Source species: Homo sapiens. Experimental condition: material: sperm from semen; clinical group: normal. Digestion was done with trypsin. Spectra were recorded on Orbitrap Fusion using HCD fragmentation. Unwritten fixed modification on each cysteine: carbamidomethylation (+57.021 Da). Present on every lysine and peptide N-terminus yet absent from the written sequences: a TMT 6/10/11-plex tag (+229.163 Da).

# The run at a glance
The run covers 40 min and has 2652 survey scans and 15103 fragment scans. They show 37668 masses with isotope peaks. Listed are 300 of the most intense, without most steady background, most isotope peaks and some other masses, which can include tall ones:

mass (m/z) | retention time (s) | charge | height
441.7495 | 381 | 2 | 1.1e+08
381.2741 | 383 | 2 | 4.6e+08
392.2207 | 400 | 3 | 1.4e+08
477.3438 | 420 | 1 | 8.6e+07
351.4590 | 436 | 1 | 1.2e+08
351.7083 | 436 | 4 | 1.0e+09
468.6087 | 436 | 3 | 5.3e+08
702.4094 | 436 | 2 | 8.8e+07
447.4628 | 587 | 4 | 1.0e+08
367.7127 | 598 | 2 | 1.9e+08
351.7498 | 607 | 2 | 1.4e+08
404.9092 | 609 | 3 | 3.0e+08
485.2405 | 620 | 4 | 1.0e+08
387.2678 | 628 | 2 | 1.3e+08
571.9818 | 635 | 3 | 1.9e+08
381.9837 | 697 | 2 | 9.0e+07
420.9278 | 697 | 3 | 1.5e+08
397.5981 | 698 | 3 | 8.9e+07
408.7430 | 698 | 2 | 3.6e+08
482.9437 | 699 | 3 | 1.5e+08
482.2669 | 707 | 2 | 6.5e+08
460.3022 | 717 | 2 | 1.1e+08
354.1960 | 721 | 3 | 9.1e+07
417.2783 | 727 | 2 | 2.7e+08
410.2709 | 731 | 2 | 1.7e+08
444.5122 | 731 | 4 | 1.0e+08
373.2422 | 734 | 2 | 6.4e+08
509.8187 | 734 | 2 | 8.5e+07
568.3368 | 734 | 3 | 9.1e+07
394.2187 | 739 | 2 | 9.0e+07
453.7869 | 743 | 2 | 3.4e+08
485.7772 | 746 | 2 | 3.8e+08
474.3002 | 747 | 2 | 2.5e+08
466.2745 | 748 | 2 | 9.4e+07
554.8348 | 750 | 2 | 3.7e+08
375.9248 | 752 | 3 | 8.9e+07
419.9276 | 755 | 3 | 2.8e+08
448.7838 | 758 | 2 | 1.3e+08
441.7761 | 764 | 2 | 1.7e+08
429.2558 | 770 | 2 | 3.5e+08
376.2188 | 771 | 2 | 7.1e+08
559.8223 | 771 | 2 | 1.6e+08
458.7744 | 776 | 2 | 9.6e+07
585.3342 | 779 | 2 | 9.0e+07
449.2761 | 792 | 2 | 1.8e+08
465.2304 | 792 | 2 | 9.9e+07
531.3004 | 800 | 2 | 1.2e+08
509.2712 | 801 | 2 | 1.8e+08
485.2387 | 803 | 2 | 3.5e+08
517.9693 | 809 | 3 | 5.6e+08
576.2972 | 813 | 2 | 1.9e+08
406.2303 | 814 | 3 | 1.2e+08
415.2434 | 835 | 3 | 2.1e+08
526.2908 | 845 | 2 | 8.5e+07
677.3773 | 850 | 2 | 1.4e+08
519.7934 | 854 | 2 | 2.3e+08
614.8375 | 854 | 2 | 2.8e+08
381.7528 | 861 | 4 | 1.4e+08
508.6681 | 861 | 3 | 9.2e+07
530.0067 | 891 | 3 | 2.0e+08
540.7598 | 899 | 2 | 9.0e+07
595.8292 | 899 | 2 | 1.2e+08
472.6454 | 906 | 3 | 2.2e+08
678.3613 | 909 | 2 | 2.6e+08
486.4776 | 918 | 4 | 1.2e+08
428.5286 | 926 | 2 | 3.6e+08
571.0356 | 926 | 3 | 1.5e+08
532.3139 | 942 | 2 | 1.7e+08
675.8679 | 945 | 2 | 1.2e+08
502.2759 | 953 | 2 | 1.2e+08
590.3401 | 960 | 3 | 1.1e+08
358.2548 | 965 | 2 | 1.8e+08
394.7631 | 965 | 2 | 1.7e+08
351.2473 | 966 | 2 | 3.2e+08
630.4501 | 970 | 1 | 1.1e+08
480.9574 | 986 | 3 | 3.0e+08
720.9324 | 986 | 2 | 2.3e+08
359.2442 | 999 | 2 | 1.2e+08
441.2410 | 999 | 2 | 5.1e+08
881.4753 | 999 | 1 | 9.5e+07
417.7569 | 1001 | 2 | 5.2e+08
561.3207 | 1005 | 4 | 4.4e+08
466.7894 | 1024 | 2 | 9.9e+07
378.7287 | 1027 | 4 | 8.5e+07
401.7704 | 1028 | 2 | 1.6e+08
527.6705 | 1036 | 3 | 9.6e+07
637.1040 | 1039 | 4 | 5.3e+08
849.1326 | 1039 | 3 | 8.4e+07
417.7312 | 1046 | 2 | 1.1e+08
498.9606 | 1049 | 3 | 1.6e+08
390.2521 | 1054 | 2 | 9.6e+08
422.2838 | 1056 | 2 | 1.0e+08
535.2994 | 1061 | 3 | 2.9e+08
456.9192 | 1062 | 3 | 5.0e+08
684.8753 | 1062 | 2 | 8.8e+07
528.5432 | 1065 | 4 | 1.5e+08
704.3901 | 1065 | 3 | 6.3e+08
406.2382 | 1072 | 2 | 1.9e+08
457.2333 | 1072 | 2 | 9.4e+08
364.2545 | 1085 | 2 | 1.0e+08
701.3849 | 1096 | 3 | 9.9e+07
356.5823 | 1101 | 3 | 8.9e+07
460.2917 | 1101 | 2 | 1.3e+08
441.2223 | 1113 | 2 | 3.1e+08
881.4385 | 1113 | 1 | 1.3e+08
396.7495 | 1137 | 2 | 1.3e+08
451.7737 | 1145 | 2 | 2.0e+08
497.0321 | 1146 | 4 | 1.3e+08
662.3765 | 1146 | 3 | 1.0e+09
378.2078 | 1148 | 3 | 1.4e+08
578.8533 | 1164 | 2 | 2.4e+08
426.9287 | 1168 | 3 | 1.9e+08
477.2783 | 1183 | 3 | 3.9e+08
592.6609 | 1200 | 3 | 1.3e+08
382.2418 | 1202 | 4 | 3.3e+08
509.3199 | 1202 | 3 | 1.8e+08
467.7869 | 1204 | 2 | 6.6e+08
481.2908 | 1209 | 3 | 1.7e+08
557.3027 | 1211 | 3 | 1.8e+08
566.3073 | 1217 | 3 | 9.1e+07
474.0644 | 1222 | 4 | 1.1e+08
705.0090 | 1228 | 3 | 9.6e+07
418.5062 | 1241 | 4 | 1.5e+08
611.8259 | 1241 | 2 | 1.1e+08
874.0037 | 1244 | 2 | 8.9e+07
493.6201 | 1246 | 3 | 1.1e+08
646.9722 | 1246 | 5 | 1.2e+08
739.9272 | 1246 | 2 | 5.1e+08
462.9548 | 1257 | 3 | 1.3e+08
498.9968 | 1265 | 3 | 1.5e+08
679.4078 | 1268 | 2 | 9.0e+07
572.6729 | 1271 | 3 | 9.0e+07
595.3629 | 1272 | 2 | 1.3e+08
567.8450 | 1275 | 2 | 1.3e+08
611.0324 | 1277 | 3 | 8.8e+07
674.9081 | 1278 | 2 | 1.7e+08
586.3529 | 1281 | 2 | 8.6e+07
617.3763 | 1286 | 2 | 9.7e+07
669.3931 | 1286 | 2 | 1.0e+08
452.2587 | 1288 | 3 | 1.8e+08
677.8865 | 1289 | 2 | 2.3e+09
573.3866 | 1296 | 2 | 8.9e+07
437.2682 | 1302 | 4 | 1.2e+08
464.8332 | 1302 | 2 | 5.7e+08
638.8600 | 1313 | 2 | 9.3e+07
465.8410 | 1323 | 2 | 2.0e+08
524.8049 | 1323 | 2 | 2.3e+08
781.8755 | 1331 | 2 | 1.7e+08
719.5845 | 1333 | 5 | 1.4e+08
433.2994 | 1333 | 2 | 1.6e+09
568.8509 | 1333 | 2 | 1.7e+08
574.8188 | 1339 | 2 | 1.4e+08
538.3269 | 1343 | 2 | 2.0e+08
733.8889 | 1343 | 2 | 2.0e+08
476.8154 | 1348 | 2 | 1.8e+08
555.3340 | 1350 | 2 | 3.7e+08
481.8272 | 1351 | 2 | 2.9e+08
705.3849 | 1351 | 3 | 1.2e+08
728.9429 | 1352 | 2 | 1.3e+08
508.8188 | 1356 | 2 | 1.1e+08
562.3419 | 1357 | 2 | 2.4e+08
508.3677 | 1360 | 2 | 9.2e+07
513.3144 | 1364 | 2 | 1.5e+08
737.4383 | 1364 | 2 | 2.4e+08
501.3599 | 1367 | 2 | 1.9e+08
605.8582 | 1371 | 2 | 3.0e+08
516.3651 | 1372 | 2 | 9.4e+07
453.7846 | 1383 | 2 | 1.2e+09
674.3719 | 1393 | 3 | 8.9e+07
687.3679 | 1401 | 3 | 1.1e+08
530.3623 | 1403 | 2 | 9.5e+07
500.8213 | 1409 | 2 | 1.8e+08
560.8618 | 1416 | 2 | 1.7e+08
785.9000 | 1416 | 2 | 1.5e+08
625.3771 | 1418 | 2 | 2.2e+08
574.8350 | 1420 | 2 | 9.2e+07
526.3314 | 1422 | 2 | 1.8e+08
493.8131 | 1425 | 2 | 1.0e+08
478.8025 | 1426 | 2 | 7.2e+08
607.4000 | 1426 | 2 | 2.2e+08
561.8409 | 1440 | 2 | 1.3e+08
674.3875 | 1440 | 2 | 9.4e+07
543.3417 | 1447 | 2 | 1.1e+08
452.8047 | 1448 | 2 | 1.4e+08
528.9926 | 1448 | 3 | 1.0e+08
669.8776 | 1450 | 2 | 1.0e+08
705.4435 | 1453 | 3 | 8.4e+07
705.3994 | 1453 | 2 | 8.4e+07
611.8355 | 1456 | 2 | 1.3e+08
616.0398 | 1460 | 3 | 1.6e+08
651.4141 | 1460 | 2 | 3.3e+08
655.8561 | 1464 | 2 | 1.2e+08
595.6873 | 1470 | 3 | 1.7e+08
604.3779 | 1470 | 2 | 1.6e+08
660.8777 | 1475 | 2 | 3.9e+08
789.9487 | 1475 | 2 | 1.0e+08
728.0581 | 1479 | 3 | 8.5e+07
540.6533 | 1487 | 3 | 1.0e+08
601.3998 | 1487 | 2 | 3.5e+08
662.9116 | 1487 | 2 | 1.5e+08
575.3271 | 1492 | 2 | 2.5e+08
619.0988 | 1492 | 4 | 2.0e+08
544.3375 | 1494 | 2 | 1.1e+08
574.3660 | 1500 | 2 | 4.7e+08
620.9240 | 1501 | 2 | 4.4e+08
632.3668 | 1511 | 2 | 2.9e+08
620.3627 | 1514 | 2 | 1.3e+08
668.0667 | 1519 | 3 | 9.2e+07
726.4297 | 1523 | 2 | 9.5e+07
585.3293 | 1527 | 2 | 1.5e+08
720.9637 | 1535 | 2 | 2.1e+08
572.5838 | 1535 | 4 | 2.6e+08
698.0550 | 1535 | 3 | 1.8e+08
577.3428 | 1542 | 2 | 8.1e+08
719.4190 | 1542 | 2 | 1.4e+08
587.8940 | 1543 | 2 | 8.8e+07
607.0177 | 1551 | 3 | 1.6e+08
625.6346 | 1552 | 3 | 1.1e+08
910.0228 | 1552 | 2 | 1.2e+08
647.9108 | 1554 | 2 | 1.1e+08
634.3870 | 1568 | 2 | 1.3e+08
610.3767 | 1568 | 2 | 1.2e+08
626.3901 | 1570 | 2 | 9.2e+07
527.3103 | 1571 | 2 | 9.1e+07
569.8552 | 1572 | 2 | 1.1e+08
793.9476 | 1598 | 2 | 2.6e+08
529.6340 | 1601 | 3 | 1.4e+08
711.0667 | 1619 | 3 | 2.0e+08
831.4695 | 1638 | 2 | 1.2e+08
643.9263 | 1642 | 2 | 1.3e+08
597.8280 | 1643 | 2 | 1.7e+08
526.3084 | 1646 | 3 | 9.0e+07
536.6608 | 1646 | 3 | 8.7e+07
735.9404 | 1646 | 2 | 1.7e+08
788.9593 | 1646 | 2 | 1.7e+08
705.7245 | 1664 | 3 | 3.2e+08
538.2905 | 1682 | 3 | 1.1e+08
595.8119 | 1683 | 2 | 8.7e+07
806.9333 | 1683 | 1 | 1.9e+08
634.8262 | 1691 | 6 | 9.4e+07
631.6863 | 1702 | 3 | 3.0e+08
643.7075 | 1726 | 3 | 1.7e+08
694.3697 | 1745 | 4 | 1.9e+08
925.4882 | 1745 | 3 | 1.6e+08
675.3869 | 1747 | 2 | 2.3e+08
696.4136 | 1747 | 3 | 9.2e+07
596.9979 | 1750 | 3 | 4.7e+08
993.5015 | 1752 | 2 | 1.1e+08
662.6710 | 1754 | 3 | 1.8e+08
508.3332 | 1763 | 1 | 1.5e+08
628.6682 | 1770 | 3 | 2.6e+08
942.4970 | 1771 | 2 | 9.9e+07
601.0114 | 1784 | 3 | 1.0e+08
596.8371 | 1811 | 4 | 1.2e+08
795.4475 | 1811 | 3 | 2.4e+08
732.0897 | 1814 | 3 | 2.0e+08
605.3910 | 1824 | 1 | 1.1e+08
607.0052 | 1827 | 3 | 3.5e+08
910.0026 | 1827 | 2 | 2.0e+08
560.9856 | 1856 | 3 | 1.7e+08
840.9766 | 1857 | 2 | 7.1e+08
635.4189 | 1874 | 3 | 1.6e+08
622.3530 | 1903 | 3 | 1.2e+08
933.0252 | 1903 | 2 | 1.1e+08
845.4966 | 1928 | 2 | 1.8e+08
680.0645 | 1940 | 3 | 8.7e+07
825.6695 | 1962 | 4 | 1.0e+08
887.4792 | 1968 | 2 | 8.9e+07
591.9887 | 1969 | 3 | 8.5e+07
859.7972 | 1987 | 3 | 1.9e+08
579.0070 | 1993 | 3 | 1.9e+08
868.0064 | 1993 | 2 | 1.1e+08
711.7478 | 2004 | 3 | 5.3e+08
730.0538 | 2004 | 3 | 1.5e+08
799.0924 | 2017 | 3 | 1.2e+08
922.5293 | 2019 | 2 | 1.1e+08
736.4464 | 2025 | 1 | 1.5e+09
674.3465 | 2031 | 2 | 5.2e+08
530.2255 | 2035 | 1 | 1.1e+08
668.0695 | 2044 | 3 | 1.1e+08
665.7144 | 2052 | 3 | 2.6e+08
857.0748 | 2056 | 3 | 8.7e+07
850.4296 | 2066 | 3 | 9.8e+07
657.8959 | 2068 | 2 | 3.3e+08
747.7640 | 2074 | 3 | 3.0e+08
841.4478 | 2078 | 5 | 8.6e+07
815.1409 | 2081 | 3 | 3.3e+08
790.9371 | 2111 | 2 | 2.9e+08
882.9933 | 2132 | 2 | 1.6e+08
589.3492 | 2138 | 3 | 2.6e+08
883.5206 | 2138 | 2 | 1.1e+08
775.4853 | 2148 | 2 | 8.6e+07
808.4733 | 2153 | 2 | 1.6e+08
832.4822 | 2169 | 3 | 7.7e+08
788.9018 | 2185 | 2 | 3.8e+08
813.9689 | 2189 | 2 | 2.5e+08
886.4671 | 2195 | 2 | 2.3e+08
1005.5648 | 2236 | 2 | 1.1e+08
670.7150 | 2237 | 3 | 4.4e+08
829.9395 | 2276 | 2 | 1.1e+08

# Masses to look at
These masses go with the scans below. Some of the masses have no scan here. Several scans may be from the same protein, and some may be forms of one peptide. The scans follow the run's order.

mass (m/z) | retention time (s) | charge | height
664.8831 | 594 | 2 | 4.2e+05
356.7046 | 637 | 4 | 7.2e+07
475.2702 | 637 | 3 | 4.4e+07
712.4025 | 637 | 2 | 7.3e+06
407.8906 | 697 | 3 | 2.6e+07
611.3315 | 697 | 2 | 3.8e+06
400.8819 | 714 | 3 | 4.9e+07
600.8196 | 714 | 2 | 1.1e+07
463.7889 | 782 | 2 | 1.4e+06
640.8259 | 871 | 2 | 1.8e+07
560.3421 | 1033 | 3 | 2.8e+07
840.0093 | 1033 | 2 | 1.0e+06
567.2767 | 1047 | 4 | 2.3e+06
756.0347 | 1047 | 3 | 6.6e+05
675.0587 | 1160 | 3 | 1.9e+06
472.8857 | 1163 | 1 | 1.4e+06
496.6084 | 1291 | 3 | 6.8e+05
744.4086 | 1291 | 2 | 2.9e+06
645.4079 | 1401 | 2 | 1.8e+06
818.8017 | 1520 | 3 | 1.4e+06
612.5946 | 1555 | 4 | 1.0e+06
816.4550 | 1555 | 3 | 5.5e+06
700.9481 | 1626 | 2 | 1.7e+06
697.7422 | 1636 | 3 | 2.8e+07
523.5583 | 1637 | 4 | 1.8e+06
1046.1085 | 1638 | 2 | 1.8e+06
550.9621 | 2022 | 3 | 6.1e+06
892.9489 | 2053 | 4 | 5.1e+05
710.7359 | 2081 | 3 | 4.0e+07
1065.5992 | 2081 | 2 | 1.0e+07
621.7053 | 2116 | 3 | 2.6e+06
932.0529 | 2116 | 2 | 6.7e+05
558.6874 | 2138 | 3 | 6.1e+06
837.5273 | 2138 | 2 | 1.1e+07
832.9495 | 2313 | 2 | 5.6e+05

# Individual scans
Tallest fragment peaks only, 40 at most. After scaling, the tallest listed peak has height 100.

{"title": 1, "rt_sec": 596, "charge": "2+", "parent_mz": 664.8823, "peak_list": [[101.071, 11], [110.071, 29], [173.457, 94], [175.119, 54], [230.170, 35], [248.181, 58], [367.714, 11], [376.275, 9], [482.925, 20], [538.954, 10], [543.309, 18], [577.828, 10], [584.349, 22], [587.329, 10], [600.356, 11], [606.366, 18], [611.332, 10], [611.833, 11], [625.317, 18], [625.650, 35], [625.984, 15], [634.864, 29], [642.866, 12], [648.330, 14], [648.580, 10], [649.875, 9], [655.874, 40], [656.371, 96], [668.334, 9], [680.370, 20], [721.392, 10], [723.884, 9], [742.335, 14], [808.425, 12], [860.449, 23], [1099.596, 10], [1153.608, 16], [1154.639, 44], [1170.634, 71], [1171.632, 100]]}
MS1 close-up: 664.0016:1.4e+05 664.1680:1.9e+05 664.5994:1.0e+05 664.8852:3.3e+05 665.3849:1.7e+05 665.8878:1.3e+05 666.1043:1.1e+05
Leading candidate: no reliable match

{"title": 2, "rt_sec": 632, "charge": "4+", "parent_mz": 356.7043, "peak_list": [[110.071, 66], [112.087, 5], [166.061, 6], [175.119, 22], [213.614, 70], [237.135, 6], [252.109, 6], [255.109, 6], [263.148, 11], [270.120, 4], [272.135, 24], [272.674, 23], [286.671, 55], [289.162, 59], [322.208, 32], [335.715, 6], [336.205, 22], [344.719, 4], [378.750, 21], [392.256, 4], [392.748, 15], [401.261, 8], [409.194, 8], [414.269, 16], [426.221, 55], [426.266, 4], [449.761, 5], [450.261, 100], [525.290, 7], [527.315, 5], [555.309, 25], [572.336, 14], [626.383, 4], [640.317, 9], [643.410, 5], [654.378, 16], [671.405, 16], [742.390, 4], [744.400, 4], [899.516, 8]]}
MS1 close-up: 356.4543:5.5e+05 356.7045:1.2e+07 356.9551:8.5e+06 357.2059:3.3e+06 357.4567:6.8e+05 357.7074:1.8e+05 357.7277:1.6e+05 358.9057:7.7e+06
Leading candidate: RGEVIDVHNR (confidence 0.99)
What each peak is: imm. H 110.071, imm. R-NH3 112.087, y1+ 175.119, y3++ 213.614, int. VH 237.135, int. HN 252.109, y4++ 263.148, y2-NH3+ 272.135, b3++ 286.671, y2+ 289.162, b4++ 336.205, b5++ 392.748, y3-NH3+ 409.194, y3+ 426.221, b2-NH3+ 426.266, b6++ 450.261, y4+ 525.290, b3-NH3+ 555.309, b3+ 572.336, y5+ 640.317, a4+ 643.410, b4-NH3+ 654.378, b4+ 671.405, b6+ 899.516

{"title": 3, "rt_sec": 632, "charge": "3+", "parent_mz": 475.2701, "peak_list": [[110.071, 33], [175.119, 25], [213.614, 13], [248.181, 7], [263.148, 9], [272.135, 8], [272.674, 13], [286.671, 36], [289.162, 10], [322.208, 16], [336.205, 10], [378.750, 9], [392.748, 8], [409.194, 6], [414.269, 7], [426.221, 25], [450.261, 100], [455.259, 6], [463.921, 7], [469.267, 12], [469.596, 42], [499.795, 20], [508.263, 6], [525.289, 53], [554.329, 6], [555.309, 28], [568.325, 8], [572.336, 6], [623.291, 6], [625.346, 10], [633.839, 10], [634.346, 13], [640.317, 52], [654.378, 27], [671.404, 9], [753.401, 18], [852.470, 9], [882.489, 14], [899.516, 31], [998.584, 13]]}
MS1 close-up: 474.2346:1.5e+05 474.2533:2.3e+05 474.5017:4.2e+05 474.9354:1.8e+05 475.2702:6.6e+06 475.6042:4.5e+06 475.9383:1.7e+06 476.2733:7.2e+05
The same neutral mass as scan 2, in a different charge state and at about the same time. Shared peaks include scan 2's b6++, y1+, y2+, y3+, y3++, y4+, y4++ and y5+.
Leading candidate: RGEVIDVHNR (confidence 0.99)
What each peak is: imm. H 110.071, y1+ 175.119, y3++ 213.614, y4++ 263.148, y2-NH3+ 272.135, b3++ 286.671, y2+ 289.162, b4++ 336.205, b5++ 392.748, y3-NH3+ 409.194, y3+ 426.221, b6++ 450.261, parent-H2O+++ 469.267, parent-NH3+++ 469.596, b7++ 499.795, y4-NH3+ 508.263, y4+ 525.289, b3-H2O+ 554.329, b3-NH3+ 555.309, b8++ 568.325, b3+ 572.336, y5-NH3+ 623.291, b9++ 625.346, y5+ 640.317, b4-NH3+ 654.378, b4+ 671.404, y6+ 753.401, y7+ 852.470, b6-NH3+ 882.489, b6+ 899.516, b7+ 998.584

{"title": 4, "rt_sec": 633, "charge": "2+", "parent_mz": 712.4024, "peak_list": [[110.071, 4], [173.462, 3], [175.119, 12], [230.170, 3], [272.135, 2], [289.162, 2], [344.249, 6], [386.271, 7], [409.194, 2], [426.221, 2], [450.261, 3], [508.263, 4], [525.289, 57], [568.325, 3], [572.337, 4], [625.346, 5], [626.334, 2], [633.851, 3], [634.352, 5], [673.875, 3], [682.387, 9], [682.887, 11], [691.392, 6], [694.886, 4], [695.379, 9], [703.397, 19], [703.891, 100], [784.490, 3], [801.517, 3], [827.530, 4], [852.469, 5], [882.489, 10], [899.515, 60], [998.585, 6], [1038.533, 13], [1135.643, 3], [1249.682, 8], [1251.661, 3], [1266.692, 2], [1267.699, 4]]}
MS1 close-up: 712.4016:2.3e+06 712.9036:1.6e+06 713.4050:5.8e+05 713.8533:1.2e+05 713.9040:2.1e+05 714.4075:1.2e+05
Same neutral mass as scan 3, in a different charge state and at about the same time. The peaks in common include scan 3's b7+, b8++, b9++, y1+, y2+, y3+, y4+ and y7+.
Leading candidate: RGEVIDVHNR (confidence 0.99)
What each peak is: imm. H 110.071, y1+ 175.119, whole tag 230.170, y2-NH3+ 272.135, y2+ 289.162, b1+ 386.271, y3-NH3+ 409.194, y3+ 426.221, b6++ 450.261, y4-NH3+ 508.263, y4+ 525.289, b8++ 568.325, b3+ 572.337, b9++ 625.346, parent-H2O++ 703.397, parent-NH3++ 703.891, b5+ 784.490, y7+ 852.469, b6-NH3+ 882.489, b6+ 899.515, b7+ 998.585, y9+ 1038.533, b8+ 1135.643, b9+ 1249.682

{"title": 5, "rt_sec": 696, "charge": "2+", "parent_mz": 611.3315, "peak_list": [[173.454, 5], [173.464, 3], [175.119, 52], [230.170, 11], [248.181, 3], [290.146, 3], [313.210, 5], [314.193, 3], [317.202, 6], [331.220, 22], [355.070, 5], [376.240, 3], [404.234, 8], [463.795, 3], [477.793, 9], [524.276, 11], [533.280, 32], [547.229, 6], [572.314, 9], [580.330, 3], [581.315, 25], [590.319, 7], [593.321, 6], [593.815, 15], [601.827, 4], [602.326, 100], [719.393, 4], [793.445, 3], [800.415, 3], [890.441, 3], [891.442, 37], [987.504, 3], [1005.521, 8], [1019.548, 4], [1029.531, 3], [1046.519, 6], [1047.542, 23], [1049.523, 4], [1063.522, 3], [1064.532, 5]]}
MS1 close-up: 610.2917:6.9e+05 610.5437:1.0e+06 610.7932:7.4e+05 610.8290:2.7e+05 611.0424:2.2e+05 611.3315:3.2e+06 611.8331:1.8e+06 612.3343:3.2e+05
Leading candidate: SSPAFGDRR (confidence 0.99)
What each peak is: y1+ 175.119, whole tag 230.170, y2-H2O+ 313.210, y2-NH3+ 314.193, b1+ 317.202, y2+ 331.220, a2+ 376.240, b2+ 404.234, b8++ 524.276, parent-H2O++ 602.326, b5+ 719.393, y7-H2O+ 800.415, b7+ 891.442, a8+ 1019.548, b8-H2O+ 1029.531, b8+ 1047.542

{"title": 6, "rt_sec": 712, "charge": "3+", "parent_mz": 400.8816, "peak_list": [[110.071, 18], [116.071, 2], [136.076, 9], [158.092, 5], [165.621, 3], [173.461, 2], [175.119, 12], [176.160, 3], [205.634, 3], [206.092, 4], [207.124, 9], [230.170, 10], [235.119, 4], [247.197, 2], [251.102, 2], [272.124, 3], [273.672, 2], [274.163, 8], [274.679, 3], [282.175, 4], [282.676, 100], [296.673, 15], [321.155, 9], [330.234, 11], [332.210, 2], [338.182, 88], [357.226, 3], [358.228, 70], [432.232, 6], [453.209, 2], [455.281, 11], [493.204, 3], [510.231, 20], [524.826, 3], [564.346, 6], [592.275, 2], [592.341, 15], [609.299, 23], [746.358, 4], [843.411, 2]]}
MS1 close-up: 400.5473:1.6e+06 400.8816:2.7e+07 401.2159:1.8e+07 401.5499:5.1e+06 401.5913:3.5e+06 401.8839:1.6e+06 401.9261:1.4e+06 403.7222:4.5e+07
Leading candidate: QPHVGDYR (confidence 0.99)
What each peak is: imm. H 110.071, imm. Y 136.076, y1-NH3+ 158.092, y1+ 175.119, int. PH-CO 207.124, whole tag 230.170, int. PH 235.119, int. VGD 272.124, b3++ 296.673, y2-NH3+ 321.155, a1+ 330.234, y2+ 338.182, b1+ 358.228, b6++ 432.232, y3+ 453.209, b2+ 455.281, y4-NH3+ 493.204, y4+ 510.231, a3+ 564.346, y5-NH3+ 592.275, b3+ 592.341, y5+ 609.299, y6+ 746.358, y7+ 843.411

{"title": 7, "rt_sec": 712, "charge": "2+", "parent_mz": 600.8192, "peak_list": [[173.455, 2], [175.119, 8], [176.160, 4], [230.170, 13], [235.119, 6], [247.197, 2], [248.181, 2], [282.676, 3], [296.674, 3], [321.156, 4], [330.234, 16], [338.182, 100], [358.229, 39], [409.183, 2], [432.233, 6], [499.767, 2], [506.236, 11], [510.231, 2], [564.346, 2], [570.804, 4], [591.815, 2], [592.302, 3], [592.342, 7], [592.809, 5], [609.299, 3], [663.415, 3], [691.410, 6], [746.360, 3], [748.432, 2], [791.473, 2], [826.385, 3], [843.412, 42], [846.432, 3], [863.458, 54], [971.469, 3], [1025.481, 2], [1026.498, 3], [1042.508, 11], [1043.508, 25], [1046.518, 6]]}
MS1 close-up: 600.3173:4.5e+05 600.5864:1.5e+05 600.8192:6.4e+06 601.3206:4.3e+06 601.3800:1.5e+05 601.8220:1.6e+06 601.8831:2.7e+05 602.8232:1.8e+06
The same neutral mass as scan 6, at another charge and at about the same time. Shared peaks include that scan's b3+, b6++, y1+, y2+, y4+, y5+, y6+ and y7+.
Leading candidate: QPHVGDYR (confidence 0.99)
What each peak is: y1+ 175.119, whole tag 230.170, int. PH 235.119, y2-NH3+ 321.156, a1+ 330.234, y2+ 338.182, b1+ 358.229, int. HVGD 409.183, b6++ 432.233, int. PHVGD 506.236, y4+ 510.231, a3+ 564.346, parent-H2O++ 591.815, parent-NH3++ 592.302, b3+ 592.342, y5+ 609.299, a4+ 663.415, b4+ 691.410, y6+ 746.360, b5+ 748.432, y7-NH3+ 826.385, y7+ 843.412, b6-NH3+ 846.432, b6+ 863.458

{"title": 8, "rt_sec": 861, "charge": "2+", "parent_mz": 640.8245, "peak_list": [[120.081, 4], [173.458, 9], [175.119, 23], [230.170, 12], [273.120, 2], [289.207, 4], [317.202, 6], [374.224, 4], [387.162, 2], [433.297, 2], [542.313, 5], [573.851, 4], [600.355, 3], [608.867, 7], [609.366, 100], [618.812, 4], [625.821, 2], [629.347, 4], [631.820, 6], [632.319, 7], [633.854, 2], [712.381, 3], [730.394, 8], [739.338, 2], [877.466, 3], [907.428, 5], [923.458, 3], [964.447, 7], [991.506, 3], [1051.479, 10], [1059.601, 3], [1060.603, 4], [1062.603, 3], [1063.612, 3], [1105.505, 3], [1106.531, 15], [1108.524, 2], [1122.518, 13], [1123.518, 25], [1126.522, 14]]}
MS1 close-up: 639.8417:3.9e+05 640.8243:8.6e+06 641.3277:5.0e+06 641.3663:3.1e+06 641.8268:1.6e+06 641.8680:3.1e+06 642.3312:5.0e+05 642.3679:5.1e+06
Leading candidate: SGPASTFNDR (confidence 0.99)
What each peak is: imm. F 120.081, y1+ 175.119, whole tag 230.170, y2-NH3+ 273.120, a1+ 289.207, b1+ 317.202, b2+ 374.224, y3-NH3+ 387.162, b4+ 542.313, b5+ 629.347, parent-H2O++ 631.820, parent-H2O++ isotope 632.319, b6-H2O+ 712.381, b6+ 730.394, y6+ 739.338, b7+ 877.466, y8+ 907.428, y9+ 964.447, b8+ 991.506, b9+ 1106.531

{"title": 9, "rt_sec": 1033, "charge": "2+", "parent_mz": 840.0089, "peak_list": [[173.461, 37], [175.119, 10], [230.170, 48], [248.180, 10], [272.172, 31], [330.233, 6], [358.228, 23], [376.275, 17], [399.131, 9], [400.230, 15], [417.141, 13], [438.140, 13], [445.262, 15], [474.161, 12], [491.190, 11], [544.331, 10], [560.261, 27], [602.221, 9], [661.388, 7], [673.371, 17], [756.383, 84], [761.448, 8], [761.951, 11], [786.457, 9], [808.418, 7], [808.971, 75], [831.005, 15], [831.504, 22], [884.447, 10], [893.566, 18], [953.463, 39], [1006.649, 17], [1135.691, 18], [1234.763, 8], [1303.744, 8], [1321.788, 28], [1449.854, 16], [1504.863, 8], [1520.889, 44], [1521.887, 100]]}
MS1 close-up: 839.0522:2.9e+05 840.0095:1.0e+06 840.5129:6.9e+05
Leading candidate: QSVELCKK (confidence 0.99)
What each peak is: whole tag 230.170, a1+ 330.233, b1+ 358.228, y1+ 376.275, b2+ 445.262, b3+ 544.331, b4+ 673.371, b5+ 786.457, parent-H2O++ 831.005, parent-NH3++ 831.504, y3+ 893.566, y4+ 1006.649, y5+ 1135.691, y6+ 1234.763, b7+ 1303.744, y7+ 1321.788

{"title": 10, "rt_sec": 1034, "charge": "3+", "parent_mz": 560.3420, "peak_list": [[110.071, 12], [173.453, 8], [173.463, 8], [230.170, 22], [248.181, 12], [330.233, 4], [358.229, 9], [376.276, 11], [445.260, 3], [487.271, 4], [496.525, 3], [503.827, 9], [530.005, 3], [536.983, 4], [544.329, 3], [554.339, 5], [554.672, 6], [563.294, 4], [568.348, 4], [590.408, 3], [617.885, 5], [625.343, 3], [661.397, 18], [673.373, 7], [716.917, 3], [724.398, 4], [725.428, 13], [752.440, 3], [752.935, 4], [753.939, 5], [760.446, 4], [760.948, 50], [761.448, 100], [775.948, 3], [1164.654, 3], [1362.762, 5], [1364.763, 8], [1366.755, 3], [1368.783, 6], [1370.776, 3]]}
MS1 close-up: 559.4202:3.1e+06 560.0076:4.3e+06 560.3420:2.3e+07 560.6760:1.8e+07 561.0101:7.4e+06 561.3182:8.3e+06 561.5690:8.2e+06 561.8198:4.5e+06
The same neutral mass as scan 9, at another charge and at about the same time. Shared peaks include that scan's b1+, b2+, b3+, b4+ and y1+.
Leading candidate: QSVELCKK (confidence 0.99)
What each peak is: whole tag 230.170, a1+ 330.233, b1+ 358.229, y1+ 376.276, b2+ 445.260, y4++ 503.827, b3+ 544.329, parent-H2O+++ 554.339, parent-NH3+++ 554.672, y5++ 568.348, y6++ 617.885, y7++ 661.397, b4+ 673.373

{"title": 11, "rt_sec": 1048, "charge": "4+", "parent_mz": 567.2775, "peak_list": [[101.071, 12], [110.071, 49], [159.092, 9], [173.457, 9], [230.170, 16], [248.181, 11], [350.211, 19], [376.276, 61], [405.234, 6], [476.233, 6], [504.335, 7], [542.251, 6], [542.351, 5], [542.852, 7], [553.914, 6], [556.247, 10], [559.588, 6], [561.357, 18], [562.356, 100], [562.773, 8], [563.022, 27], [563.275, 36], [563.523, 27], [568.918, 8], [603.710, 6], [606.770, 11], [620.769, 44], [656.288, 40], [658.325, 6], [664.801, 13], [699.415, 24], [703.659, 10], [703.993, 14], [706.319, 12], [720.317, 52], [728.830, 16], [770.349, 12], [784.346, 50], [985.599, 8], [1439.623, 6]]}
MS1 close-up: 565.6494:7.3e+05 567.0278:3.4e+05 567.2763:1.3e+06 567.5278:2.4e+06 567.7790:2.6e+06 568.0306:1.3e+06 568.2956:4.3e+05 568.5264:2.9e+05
Leading candidate: RFEECCEAQQHWK (confidence 0.99)
What each peak is: imm. Q 101.071, imm. H 110.071, imm. W 159.092, whole tag 230.170, y3++ 350.211, y1+ 376.276, b5++ 476.233, b6++ 556.247, y2+ 562.356, parent-H2O++++ 562.773, parent-NH3++++ 563.022, parent-NH3++++ isotope 563.275, parent-NH3++++ 2nd isotope 563.523, b11+++ 568.918, b7++ 620.769, b8++ 656.288, y8++ 658.325, y3+ 699.415, b9++ 720.317, b10++ 784.346, b9+ 1439.623

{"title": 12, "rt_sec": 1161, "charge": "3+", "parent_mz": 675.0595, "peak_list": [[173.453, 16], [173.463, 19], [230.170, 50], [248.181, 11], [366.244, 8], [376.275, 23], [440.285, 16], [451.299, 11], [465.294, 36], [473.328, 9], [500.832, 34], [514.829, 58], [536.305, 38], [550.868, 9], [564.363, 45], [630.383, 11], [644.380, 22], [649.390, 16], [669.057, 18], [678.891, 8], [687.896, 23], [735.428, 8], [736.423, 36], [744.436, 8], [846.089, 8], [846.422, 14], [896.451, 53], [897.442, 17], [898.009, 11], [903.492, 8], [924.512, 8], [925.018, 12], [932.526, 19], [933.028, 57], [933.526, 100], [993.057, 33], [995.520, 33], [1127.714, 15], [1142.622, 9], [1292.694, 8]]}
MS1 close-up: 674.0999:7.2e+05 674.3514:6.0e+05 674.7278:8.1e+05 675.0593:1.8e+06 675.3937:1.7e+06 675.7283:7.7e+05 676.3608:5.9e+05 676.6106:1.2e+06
Leading candidate: GKSPTVVCSLCK (confidence 0.99)
What each peak is: whole tag 230.170, b3++ 366.244, y1+ 376.275, b5++ 465.294, b6++ 514.829, y2+ 536.305, b7++ 564.363, b8++ 644.380, y3+ 649.390, parent-H2O+++ 669.057, b9-H2O++ 678.891, b9++ 687.896, b10-H2O++ 735.428, y4+ 736.423, b10++ 744.436, y5+ 896.451, y6+ 995.520, b7+ 1127.714, y9+ 1292.694

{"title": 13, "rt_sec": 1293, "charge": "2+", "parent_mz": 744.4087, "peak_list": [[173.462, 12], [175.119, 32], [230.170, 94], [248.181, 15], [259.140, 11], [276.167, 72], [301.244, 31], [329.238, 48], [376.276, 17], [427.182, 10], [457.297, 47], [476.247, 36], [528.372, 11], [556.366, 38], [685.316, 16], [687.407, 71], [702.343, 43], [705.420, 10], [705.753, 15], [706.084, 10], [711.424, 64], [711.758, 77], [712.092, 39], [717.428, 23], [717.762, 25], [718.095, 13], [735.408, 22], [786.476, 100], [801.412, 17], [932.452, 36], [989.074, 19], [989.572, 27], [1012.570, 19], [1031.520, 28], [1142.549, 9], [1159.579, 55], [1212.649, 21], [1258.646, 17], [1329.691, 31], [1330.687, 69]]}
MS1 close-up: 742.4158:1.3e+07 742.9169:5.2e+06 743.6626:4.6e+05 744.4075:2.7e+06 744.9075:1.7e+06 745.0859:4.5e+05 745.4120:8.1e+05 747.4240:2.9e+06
Leading candidate: VQVMVPEAETR (confidence 0.99)
What each peak is: y1+ 175.119, whole tag 230.170, y2-NH3+ 259.140, y2+ 276.167, a1+ 301.244, b1+ 329.238, int. PEAE 427.182, b2+ 457.297, y4+ 476.247, a3+ 528.372, b3+ 556.366, y6-NH3+ 685.316, b4+ 687.407, y6+ 702.343, parent-H2O++ 735.408, b5+ 786.476, y7+ 801.412, y8+ 932.452, b7+ 1012.570, y9+ 1031.520, y10-NH3+ 1142.549, y10+ 1159.579, b9+ 1212.649

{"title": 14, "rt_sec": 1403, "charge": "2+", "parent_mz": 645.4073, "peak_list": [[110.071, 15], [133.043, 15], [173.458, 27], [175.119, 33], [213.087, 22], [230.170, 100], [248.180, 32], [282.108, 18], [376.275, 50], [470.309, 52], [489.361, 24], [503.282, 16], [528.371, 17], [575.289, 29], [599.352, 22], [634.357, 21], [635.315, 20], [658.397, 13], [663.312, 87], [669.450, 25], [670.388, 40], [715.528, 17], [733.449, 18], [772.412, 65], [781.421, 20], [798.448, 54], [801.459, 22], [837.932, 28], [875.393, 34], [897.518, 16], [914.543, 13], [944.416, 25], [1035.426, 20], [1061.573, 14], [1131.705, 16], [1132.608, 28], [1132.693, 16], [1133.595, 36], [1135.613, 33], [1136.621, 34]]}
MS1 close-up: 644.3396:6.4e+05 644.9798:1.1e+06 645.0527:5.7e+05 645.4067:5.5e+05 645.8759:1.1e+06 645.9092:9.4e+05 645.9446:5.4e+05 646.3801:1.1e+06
Leading candidate: TEDIIIK (confidence 0.80); or TEDILLK (confidence 0.10)
Leucine and isoleucine cannot be told apart here.
What each peak is (first sequence): whole tag 230.170, y1+ 376.275, y2+ 489.361, b3+ 575.289, y4+ 715.528, b5+ 801.459, b6+ 914.543
Probably mixed in: SWCPDCVQAEPVVR [z=3] - y1+ 175.119, y4+ 470.309, b2+ 503.282, y5+ 599.352, b3+ 663.312, y6+ 670.388, y7+ 798.448, b5+ 875.393, y8+ 897.518, b6+ 1035.426

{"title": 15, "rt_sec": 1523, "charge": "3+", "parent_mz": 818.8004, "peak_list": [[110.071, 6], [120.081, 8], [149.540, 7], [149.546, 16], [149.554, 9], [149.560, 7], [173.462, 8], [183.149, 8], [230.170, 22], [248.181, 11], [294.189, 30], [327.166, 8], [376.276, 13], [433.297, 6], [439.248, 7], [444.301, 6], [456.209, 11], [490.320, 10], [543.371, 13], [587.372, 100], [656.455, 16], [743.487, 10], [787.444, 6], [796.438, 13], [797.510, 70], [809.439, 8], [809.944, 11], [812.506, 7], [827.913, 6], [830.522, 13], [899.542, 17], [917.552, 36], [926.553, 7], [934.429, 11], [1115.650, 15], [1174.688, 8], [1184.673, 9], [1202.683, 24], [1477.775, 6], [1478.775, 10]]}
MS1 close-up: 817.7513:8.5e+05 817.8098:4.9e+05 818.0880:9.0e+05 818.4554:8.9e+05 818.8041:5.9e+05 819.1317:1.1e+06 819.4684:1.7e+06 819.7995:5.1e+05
Leading candidate: TLVLSSSPTSPTQEPLPGGK (confidence 0.99)
What each peak is: whole tag 230.170, y4++ 294.189, int. PTQ 327.166, y1+ 376.276, y2+ 433.297, b2+ 444.301, int. PTQE 456.209, y3+ 490.320, b3+ 543.371, y4+ 587.372, b4+ 656.455, b5+ 743.487, y6+ 797.510, b6-H2O+ 812.506, b6+ 830.522, b7-H2O+ 899.542, b7+ 917.552, y7+ 926.553, b9+ 1115.650, a10+ 1174.688, b10-H2O+ 1184.673, b10+ 1202.683

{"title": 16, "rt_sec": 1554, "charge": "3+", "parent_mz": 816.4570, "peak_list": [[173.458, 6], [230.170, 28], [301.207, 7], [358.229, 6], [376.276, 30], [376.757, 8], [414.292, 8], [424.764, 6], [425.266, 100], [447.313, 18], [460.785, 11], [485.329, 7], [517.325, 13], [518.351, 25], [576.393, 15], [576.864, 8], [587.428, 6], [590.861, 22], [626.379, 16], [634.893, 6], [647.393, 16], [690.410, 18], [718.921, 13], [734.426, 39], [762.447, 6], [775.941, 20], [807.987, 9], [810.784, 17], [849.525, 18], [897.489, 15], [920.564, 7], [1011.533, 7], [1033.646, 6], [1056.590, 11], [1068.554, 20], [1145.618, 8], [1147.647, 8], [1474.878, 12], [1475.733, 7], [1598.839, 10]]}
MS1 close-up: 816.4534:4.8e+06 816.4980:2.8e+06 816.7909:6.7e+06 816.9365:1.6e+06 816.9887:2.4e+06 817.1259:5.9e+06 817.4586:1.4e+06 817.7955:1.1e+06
Leading candidate: KFN(+0.98)ALFAQGNYSEAAK (confidence 0.98)
What each peak is: whole tag 230.170, y1+ 376.276, b3++ 425.266, y2+ 447.313, b4++ 460.785, b5++ 517.325, y3+ 518.351, b1+ 587.428, b6++ 590.861, b7++ 626.379, y4+ 647.393, b8++ 690.410, b9++ 718.921, y5+ 734.426, b10++ 775.941, parent-NH3+++ 810.784, b3+ 849.525, y6+ 897.489, b4+ 920.564, y7+ 1011.533, b5+ 1033.646, y8+ 1068.554, y13+ 1598.839

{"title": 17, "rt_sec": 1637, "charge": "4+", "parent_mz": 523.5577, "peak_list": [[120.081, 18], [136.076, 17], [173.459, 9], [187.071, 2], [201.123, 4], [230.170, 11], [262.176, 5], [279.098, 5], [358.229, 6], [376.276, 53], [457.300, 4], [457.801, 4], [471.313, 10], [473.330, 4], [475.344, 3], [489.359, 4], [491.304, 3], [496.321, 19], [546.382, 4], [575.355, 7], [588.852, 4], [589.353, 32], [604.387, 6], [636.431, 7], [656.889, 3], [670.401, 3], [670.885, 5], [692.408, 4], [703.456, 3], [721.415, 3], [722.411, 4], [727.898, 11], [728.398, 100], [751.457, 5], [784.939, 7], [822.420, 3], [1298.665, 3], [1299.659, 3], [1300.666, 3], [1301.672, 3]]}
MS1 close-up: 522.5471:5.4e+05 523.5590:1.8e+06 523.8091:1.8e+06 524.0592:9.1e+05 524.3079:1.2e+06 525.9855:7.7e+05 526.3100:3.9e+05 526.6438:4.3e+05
Leading candidate: QLYKGEYDIFK (confidence 0.99)
What each peak is: imm. F 120.081, imm. Y 136.076, int. GE 187.071, whole tag 230.170, y2++ 262.176, int. YD 279.098, b1+ 358.229, y1+ 376.276, b2+ 471.313, b4++ 496.321, b6++ 589.353, y3+ 636.431, b7++ 670.885, b8++ 728.398, y4+ 751.457, b9++ 784.939

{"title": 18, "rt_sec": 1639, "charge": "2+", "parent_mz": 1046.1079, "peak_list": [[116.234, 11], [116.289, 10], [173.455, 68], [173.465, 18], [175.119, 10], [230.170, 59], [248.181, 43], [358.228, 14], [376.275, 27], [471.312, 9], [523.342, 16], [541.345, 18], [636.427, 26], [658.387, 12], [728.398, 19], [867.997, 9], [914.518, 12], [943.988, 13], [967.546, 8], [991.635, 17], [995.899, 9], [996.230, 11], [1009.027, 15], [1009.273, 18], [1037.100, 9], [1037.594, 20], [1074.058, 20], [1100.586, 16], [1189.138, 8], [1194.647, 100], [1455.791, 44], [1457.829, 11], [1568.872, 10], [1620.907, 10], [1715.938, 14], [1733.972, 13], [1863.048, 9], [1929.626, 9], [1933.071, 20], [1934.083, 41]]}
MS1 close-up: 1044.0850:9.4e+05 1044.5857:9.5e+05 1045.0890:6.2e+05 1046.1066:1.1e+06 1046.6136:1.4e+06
The same neutral mass as scan 17, at another charge and at about the same time. The peaks in common include scan 17's b1+, b2+, b8++, y1+ and y3+.
Leading candidate: QLYKGEYDIFK (confidence 0.99)
What each peak is: whole tag 230.170, b1+ 358.228, y1+ 376.275, b2+ 471.312, y2+ 523.342, y3+ 636.427, b8++ 728.398, y5+ 914.518, b4+ 991.635, parent-H2O++ 1037.100, parent-NH3++ 1037.594, y7+ 1100.586, b8+ 1455.791, y8+ 1457.829, b9+ 1568.872, y9+ 1620.907, b10+ 1715.938, y10+ 1733.972

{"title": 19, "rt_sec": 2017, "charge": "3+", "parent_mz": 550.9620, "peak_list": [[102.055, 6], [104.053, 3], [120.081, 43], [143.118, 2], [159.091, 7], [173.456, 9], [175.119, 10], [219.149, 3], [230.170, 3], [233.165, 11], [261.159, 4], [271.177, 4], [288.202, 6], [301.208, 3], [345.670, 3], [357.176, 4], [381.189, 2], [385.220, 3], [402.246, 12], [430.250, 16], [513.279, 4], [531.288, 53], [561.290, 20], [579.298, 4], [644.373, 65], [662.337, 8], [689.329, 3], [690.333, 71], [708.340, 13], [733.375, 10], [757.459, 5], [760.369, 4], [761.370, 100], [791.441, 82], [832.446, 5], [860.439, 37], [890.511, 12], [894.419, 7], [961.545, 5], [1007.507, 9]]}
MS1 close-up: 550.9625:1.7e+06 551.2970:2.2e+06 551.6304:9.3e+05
Leading candidate: AEMEAVFLENLR (confidence 0.99)
What each peak is: imm. E 102.055, imm. M 104.053, imm. F 120.081, y1+ 175.119, whole tag 230.170, int. FL-CO 233.165, int. FL 261.159, y2-NH3+ 271.177, y2+ 288.202, b1+ 301.208, int. LEN 357.176, y3-NH3+ 385.220, y3+ 402.246, b2+ 430.250, y4-H2O+ 513.279, y4+ 531.288, b3+ 561.290, y5+ 644.373, a4+ 662.337, b4+ 690.333, a5+ 733.375, b5+ 761.370, y6+ 791.441, a6+ 832.446, b6+ 860.439, y7+ 890.511, y8+ 961.545, b7+ 1007.507

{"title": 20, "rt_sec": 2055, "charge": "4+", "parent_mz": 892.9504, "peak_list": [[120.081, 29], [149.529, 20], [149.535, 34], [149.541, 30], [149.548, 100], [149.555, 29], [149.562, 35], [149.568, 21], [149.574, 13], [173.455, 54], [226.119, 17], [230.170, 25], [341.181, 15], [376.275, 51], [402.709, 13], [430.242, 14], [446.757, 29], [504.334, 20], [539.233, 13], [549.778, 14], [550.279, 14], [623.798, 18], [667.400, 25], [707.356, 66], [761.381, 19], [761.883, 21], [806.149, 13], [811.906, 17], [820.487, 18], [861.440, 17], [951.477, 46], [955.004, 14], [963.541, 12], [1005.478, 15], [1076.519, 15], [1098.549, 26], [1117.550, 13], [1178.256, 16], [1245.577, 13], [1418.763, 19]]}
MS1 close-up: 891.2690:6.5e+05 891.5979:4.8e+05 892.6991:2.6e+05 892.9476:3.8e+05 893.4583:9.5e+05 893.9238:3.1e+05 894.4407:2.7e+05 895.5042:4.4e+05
Leading candidate: SNFEPFFM(+15.99)MIATPAPHSPWTAAPQYQK (confidence 0.80); or SNFEPFFMM(+15.99)IATPAPHSPWTAAPQYQK (confidence 0.10)
The site of the modification is ambiguous.
What each peak is (first sequence): imm. F 120.081, whole tag 230.170, int. ATPA 341.181, y1+ 376.275, y5++ 446.757, y2+ 504.334, int. PFFM(+15.99) 539.233, y3+ 667.400, b4+ 707.356, b6+ 951.477, y6+ 963.541, b7+ 1098.549, b8+ 1245.577, y10+ 1418.763

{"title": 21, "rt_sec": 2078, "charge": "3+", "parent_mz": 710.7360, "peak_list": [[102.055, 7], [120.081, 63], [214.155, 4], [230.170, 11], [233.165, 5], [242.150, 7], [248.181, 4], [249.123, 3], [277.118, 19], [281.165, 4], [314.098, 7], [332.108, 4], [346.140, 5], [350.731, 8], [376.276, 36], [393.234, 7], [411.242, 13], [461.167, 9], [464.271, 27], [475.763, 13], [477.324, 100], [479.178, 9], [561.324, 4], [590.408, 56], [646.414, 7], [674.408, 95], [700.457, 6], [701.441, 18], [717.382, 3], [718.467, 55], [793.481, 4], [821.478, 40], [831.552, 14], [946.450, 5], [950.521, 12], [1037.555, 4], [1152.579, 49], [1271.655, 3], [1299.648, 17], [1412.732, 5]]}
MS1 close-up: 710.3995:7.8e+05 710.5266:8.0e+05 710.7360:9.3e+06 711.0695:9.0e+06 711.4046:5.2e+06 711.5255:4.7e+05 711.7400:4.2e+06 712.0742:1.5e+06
Leading candidate: YAPIFESDFIQITK (confidence 0.99)
What each peak is: imm. E 102.055, imm. F 120.081, int. IQ-CO 214.155, whole tag 230.170, int. IQ 242.150, int. FE-CO 249.123, int. FE 277.118, int. ESD-H2O 314.098, int. ESD 332.108, y4-H2O++ 350.731, y1+ 376.276, b1+ 393.234, b2+ 464.271, y2+ 477.324, int. FESD 479.178, b3+ 561.324, y3+ 590.408, a4+ 646.414, b4+ 674.408, y4-H2O+ 700.457, y4-NH3+ 701.441, y4+ 718.467, a5+ 793.481, b5+ 821.478, y5+ 831.552, b6+ 950.521, b7+ 1037.555, b8+ 1152.579, a9+ 1271.655, b9+ 1299.648, b10+ 1412.732

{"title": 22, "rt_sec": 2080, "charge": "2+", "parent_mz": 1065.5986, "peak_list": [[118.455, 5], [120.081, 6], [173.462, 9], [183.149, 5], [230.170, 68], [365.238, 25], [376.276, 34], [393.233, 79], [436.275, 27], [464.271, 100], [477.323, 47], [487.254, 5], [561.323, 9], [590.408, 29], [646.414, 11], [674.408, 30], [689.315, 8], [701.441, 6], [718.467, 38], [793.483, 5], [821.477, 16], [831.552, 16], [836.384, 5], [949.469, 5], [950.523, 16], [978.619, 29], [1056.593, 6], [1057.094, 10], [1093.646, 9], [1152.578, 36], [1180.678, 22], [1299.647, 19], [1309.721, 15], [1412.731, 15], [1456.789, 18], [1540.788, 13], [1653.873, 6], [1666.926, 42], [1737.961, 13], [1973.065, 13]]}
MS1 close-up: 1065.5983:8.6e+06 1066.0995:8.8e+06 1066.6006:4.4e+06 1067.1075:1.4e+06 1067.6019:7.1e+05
The same neutral mass as scan 21, in a different charge state and at about the same time. The peaks in common include that scan's b8+, b9+, b10+, y1+, y2+, y3+, y4+ and y5+.
Leading candidate: YAPIFESDFIQITK (confidence 0.99)
What each peak is: imm. F 120.081, whole tag 230.170, a1+ 365.238, y1+ 376.276, b1+ 393.233, a2+ 436.275, b2+ 464.271, y2+ 477.323, int. PIFE 487.254, b3+ 561.323, y3+ 590.408, a4+ 646.414, b4+ 674.408, int. PIFESD 689.315, y4-NH3+ 701.441, y4+ 718.467, a5+ 793.483, b5+ 821.477, y5+ 831.552, b6+ 950.523, y6+ 978.619, parent-H2O++ 1056.593, parent-NH3++ 1057.094, y7+ 1093.646, b8+ 1152.578, y8+ 1180.678, b9+ 1299.647, y9+ 1309.721, b10+ 1412.731, y10+ 1456.789, b11+ 1540.788, b12+ 1653.873, y12+ 1666.926, y13+ 1737.961

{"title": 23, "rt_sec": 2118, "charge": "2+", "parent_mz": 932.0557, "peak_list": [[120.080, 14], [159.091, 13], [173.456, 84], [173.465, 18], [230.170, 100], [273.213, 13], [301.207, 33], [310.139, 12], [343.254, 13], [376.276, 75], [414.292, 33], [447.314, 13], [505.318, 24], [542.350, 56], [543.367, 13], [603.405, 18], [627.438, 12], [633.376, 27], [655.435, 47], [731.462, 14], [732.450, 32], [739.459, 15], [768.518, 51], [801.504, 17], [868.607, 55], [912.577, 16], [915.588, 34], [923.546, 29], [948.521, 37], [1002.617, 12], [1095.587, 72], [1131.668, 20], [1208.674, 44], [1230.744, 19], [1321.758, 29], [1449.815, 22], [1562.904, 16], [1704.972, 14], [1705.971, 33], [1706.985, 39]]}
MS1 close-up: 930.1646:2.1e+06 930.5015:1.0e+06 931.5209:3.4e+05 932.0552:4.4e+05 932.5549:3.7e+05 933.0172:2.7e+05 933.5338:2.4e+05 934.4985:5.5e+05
Leading candidate: ALQLLFSEVQEK (confidence 0.99)
What each peak is: imm. F 120.080, whole tag 230.170, a1+ 273.213, b1+ 301.207, y1+ 376.276, b2+ 414.292, y2+ 505.318, b3+ 542.350, a4+ 627.438, y3+ 633.376, b4+ 655.435, y4+ 732.450, b5+ 768.518, b6+ 915.588, parent-NH3++ 923.546, y6+ 948.521, b7+ 1002.617, y7+ 1095.587, b8+ 1131.668, y8+ 1208.674, y9+ 1321.758, y10+ 1449.815, y11+ 1562.904

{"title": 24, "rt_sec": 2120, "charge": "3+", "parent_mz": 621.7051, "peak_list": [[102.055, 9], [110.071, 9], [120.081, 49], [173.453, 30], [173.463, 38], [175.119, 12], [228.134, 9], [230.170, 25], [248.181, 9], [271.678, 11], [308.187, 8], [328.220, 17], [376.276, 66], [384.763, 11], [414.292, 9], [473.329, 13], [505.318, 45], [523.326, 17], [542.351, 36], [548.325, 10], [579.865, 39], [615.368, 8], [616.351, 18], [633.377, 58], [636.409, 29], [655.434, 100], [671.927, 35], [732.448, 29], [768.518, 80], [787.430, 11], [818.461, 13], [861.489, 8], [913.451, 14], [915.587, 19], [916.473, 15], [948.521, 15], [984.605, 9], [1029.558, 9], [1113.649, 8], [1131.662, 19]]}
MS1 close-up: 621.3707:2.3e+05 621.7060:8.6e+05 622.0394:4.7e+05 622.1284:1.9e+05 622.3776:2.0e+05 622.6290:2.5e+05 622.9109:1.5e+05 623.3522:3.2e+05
Same neutral mass as scan 23, at another charge and at about the same time. Recurring here: scan 23's b5+, b6+, b8+, y1+, y2+, y3+, y4+ and y6+.
Leading candidate: ALQLLFSEVQEK (confidence 0.99)
What each peak is: imm. E 102.055, imm. F 120.081, int. VQ 228.134, whole tag 230.170, y3-H2O++ 308.187, y1+ 376.276, b2+ 414.292, y2+ 505.318, b3+ 542.351, y3-H2O+ 615.368, y3-NH3+ 616.351, y3+ 633.377, b4+ 655.434, y4+ 732.448, b5+ 768.518, y5+ 861.489, b6+ 915.587, y6+ 948.521, b7-H2O+ 984.605, b8-H2O+ 1113.649, b8+ 1131.662

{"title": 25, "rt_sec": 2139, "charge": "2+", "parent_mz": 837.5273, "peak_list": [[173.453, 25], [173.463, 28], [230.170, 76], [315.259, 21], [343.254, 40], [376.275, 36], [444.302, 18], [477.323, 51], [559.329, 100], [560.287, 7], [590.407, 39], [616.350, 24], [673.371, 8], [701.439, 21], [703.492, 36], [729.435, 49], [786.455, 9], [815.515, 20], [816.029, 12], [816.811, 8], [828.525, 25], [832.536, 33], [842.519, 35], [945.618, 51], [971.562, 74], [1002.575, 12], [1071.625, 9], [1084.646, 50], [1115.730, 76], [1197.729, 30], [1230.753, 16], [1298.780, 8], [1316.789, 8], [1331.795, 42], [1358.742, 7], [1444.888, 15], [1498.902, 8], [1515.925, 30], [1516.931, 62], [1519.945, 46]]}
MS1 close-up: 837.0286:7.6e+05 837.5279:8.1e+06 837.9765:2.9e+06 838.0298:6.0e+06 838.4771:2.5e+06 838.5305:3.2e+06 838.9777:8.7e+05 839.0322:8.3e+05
Leading candidate: LTDGILEIITK (confidence 0.99)
What each peak is: whole tag 230.170, a1+ 315.259, b1+ 343.254, y1+ 376.275, b2+ 444.302, y2+ 477.323, b3+ 559.329, y3+ 590.407, b4+ 616.350, a5+ 701.439, y4+ 703.492, b5+ 729.435, y5-NH3+ 815.515, parent-H2O++ 828.525, y5+ 832.536, b6+ 842.519, y6+ 945.618, b7+ 971.562, b8+ 1084.646, y8+ 1115.730, b9+ 1197.729, y9+ 1230.753, b10+ 1298.780, y10+ 1331.795

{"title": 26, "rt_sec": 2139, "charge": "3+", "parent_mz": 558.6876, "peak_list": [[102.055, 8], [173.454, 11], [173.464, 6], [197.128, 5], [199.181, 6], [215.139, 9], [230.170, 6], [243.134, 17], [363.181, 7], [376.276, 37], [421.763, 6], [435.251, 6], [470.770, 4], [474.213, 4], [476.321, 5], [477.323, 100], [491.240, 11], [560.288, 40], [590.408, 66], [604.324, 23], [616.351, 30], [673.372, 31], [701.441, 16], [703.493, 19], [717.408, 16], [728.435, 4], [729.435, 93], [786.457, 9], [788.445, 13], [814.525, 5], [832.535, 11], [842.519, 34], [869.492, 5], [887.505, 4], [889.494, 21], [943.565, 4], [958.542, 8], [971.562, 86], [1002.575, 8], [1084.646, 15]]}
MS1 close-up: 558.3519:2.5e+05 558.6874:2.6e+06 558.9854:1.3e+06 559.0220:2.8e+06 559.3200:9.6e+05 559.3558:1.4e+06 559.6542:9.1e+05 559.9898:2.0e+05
Same neutral mass as scan 25, at another charge and at about the same time. Shared peaks include that scan's b6+, b7+, b8+, y1+, y2+, y3+, y4+ and y5+.
Leading candidate: LTDGILEIITK (confidence 0.99)
What each peak is: imm. E 102.055, int. IT-H2O 197.128, int. IT 215.139, whole tag 230.170, int. LE 243.134, y1+ 376.276, y2+ 477.323, y3+ 590.408, b4+ 616.351, a5+ 701.441, y4+ 703.493, b5+ 729.435, y5-H2O+ 814.525, y5+ 832.535, b6+ 842.519, a7+ 943.565, b7+ 971.562, b8+ 1084.646

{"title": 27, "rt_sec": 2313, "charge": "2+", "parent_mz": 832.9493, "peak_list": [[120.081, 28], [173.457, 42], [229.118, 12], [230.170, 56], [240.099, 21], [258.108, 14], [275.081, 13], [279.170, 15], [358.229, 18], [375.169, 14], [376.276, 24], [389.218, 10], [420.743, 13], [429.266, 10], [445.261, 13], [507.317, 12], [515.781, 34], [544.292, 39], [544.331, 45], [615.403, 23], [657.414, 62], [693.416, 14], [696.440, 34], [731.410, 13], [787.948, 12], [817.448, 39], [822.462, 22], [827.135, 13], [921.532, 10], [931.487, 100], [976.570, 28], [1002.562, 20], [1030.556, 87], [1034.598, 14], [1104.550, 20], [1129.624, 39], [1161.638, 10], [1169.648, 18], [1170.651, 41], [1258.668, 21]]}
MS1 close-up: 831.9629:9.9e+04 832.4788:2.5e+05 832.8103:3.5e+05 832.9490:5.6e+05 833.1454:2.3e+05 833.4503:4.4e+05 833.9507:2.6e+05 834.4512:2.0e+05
Leading candidate: NTVLCNVVEQFL (confidence 0.99)
What each peak is: imm. F 120.081, int. VE 229.118, whole tag 230.170, int. EQ-H2O 240.099, int. EQ 258.108, int. CN 275.081, y2+ 279.170, y3-H2O+ 389.218, b2+ 445.261, b3+ 544.331, b4+ 657.414, b5+ 817.448, b6+ 931.487, a7+ 1002.562, b7+ 1030.556, b8+ 1129.624, b9+ 1258.668

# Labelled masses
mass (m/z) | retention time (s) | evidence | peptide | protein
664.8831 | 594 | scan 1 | unknown | -
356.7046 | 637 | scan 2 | RGEVIDVHNR | GARIN4 (or a close relative)
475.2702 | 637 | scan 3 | RGEVIDVHNR | GARIN4 (or a close relative)
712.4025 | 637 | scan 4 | RGEVIDVHNR | GARIN4 (or a close relative)
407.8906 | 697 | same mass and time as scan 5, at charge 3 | SSPAFGDRR | ALAD
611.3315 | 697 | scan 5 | SSPAFGDRR | ALAD
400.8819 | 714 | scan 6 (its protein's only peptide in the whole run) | QPHVGDYR | PSME1 (rests on one peptide)
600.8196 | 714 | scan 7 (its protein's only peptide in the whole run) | QPHVGDYR | PSME1 (rests on one peptide)
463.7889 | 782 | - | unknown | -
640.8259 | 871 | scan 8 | SGPASTFNDR | LARS1
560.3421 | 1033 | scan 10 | QSVELCKK | CLTC (or a close relative)
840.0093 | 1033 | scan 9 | QSVELCKK | CLTC (or a close relative)
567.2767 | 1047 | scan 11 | RFEECCEAQQHWK | TTC39A (or a close relative)
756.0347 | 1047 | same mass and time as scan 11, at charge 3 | RFEECCEAQQHWK | TTC39A (or a close relative)
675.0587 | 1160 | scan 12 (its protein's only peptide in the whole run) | GKSPTVVCSLCK | TUT7 (rests on one peptide)
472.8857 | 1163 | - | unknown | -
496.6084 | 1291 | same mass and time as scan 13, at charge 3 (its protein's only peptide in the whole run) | VQVMVPEAETR | NOMO1 (or a close relative) (rests on one peptide)
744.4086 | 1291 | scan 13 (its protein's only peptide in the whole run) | VQVMVPEAETR | NOMO1 (or a close relative) (rests on one peptide)
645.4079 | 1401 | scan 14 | TEDIIIK (I or L uncertain) | LARS1 (or a close relative)
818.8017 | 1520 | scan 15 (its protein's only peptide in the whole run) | TLVLSSSPTSPTQEPLPGGK | RAB3IP (rests on one peptide)
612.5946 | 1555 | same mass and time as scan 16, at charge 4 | KFN(+0.98)ALFAQGNYSEAAK | CLTC
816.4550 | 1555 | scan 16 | KFN(+0.98)ALFAQGNYSEAAK | CLTC
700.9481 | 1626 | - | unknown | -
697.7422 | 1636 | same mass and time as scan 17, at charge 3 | QLYKGEYDIFK | GARIN4
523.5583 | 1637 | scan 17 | QLYKGEYDIFK | GARIN4
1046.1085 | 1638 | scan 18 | QLYKGEYDIFK | GARIN4
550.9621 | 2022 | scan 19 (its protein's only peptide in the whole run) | AEMEAVFLENLR | HYI (rests on one peptide)
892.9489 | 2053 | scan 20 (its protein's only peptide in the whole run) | SNFEPFFM(+15.99)MIATPAPHSPWTAAPQYQK (site uncertain) | GNS (rests on one peptide)
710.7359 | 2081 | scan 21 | YAPIFESDFIQITK | GARIN4
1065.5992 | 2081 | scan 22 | YAPIFESDFIQITK | GARIN4
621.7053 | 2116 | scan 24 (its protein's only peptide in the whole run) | ALQLLFSEVQEK | KIFC3 (rests on one peptide)
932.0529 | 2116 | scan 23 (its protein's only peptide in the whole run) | ALQLLFSEVQEK | KIFC3 (rests on one peptide)
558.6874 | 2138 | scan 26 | LTDGILEIITK | TTC39A (or a close relative)
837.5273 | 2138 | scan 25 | LTDGILEIITK | TTC39A (or a close relative)
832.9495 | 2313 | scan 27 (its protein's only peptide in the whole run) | NTVLCNVVEQFL | TRIM25 (rests on one peptide)

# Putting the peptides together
- Scans 2, 3, 4, 17, 18, 21 and 22: 3 peptides of Golgi-associated RAB2 interactor protein 4 (GARIN4, Q8IYT1). These scans cover residues 31-65 of its 594 residues. 1 of the peptides could also come from a close relative.
- Scans 8 and 14: 2 peptides of Leucine--tRNA ligase, cytoplasmic (LARS1, Q9P2J5). These scans cover residues 131-137 and 786-795 of its 1176 residues. 1 of the peptides could also come from a close relative.
- Scans 9, 10 and 16: 2 peptides of Clathrin heavy chain 1 (CLTC, Q00610). These scans cover residues 367-382 and 1523-1530 of its 1675 residues. 1 of the peptides could also come from a close relative.
- Scans 11, 25 and 26: 2 peptides of Isoform 4 of Tetratricopeptide repeat protein 39A (TTC39A, Q5SRH9-4). These scans cover residues 305-317 and 444-454 of its 581 residues. Each could also come from a close relative.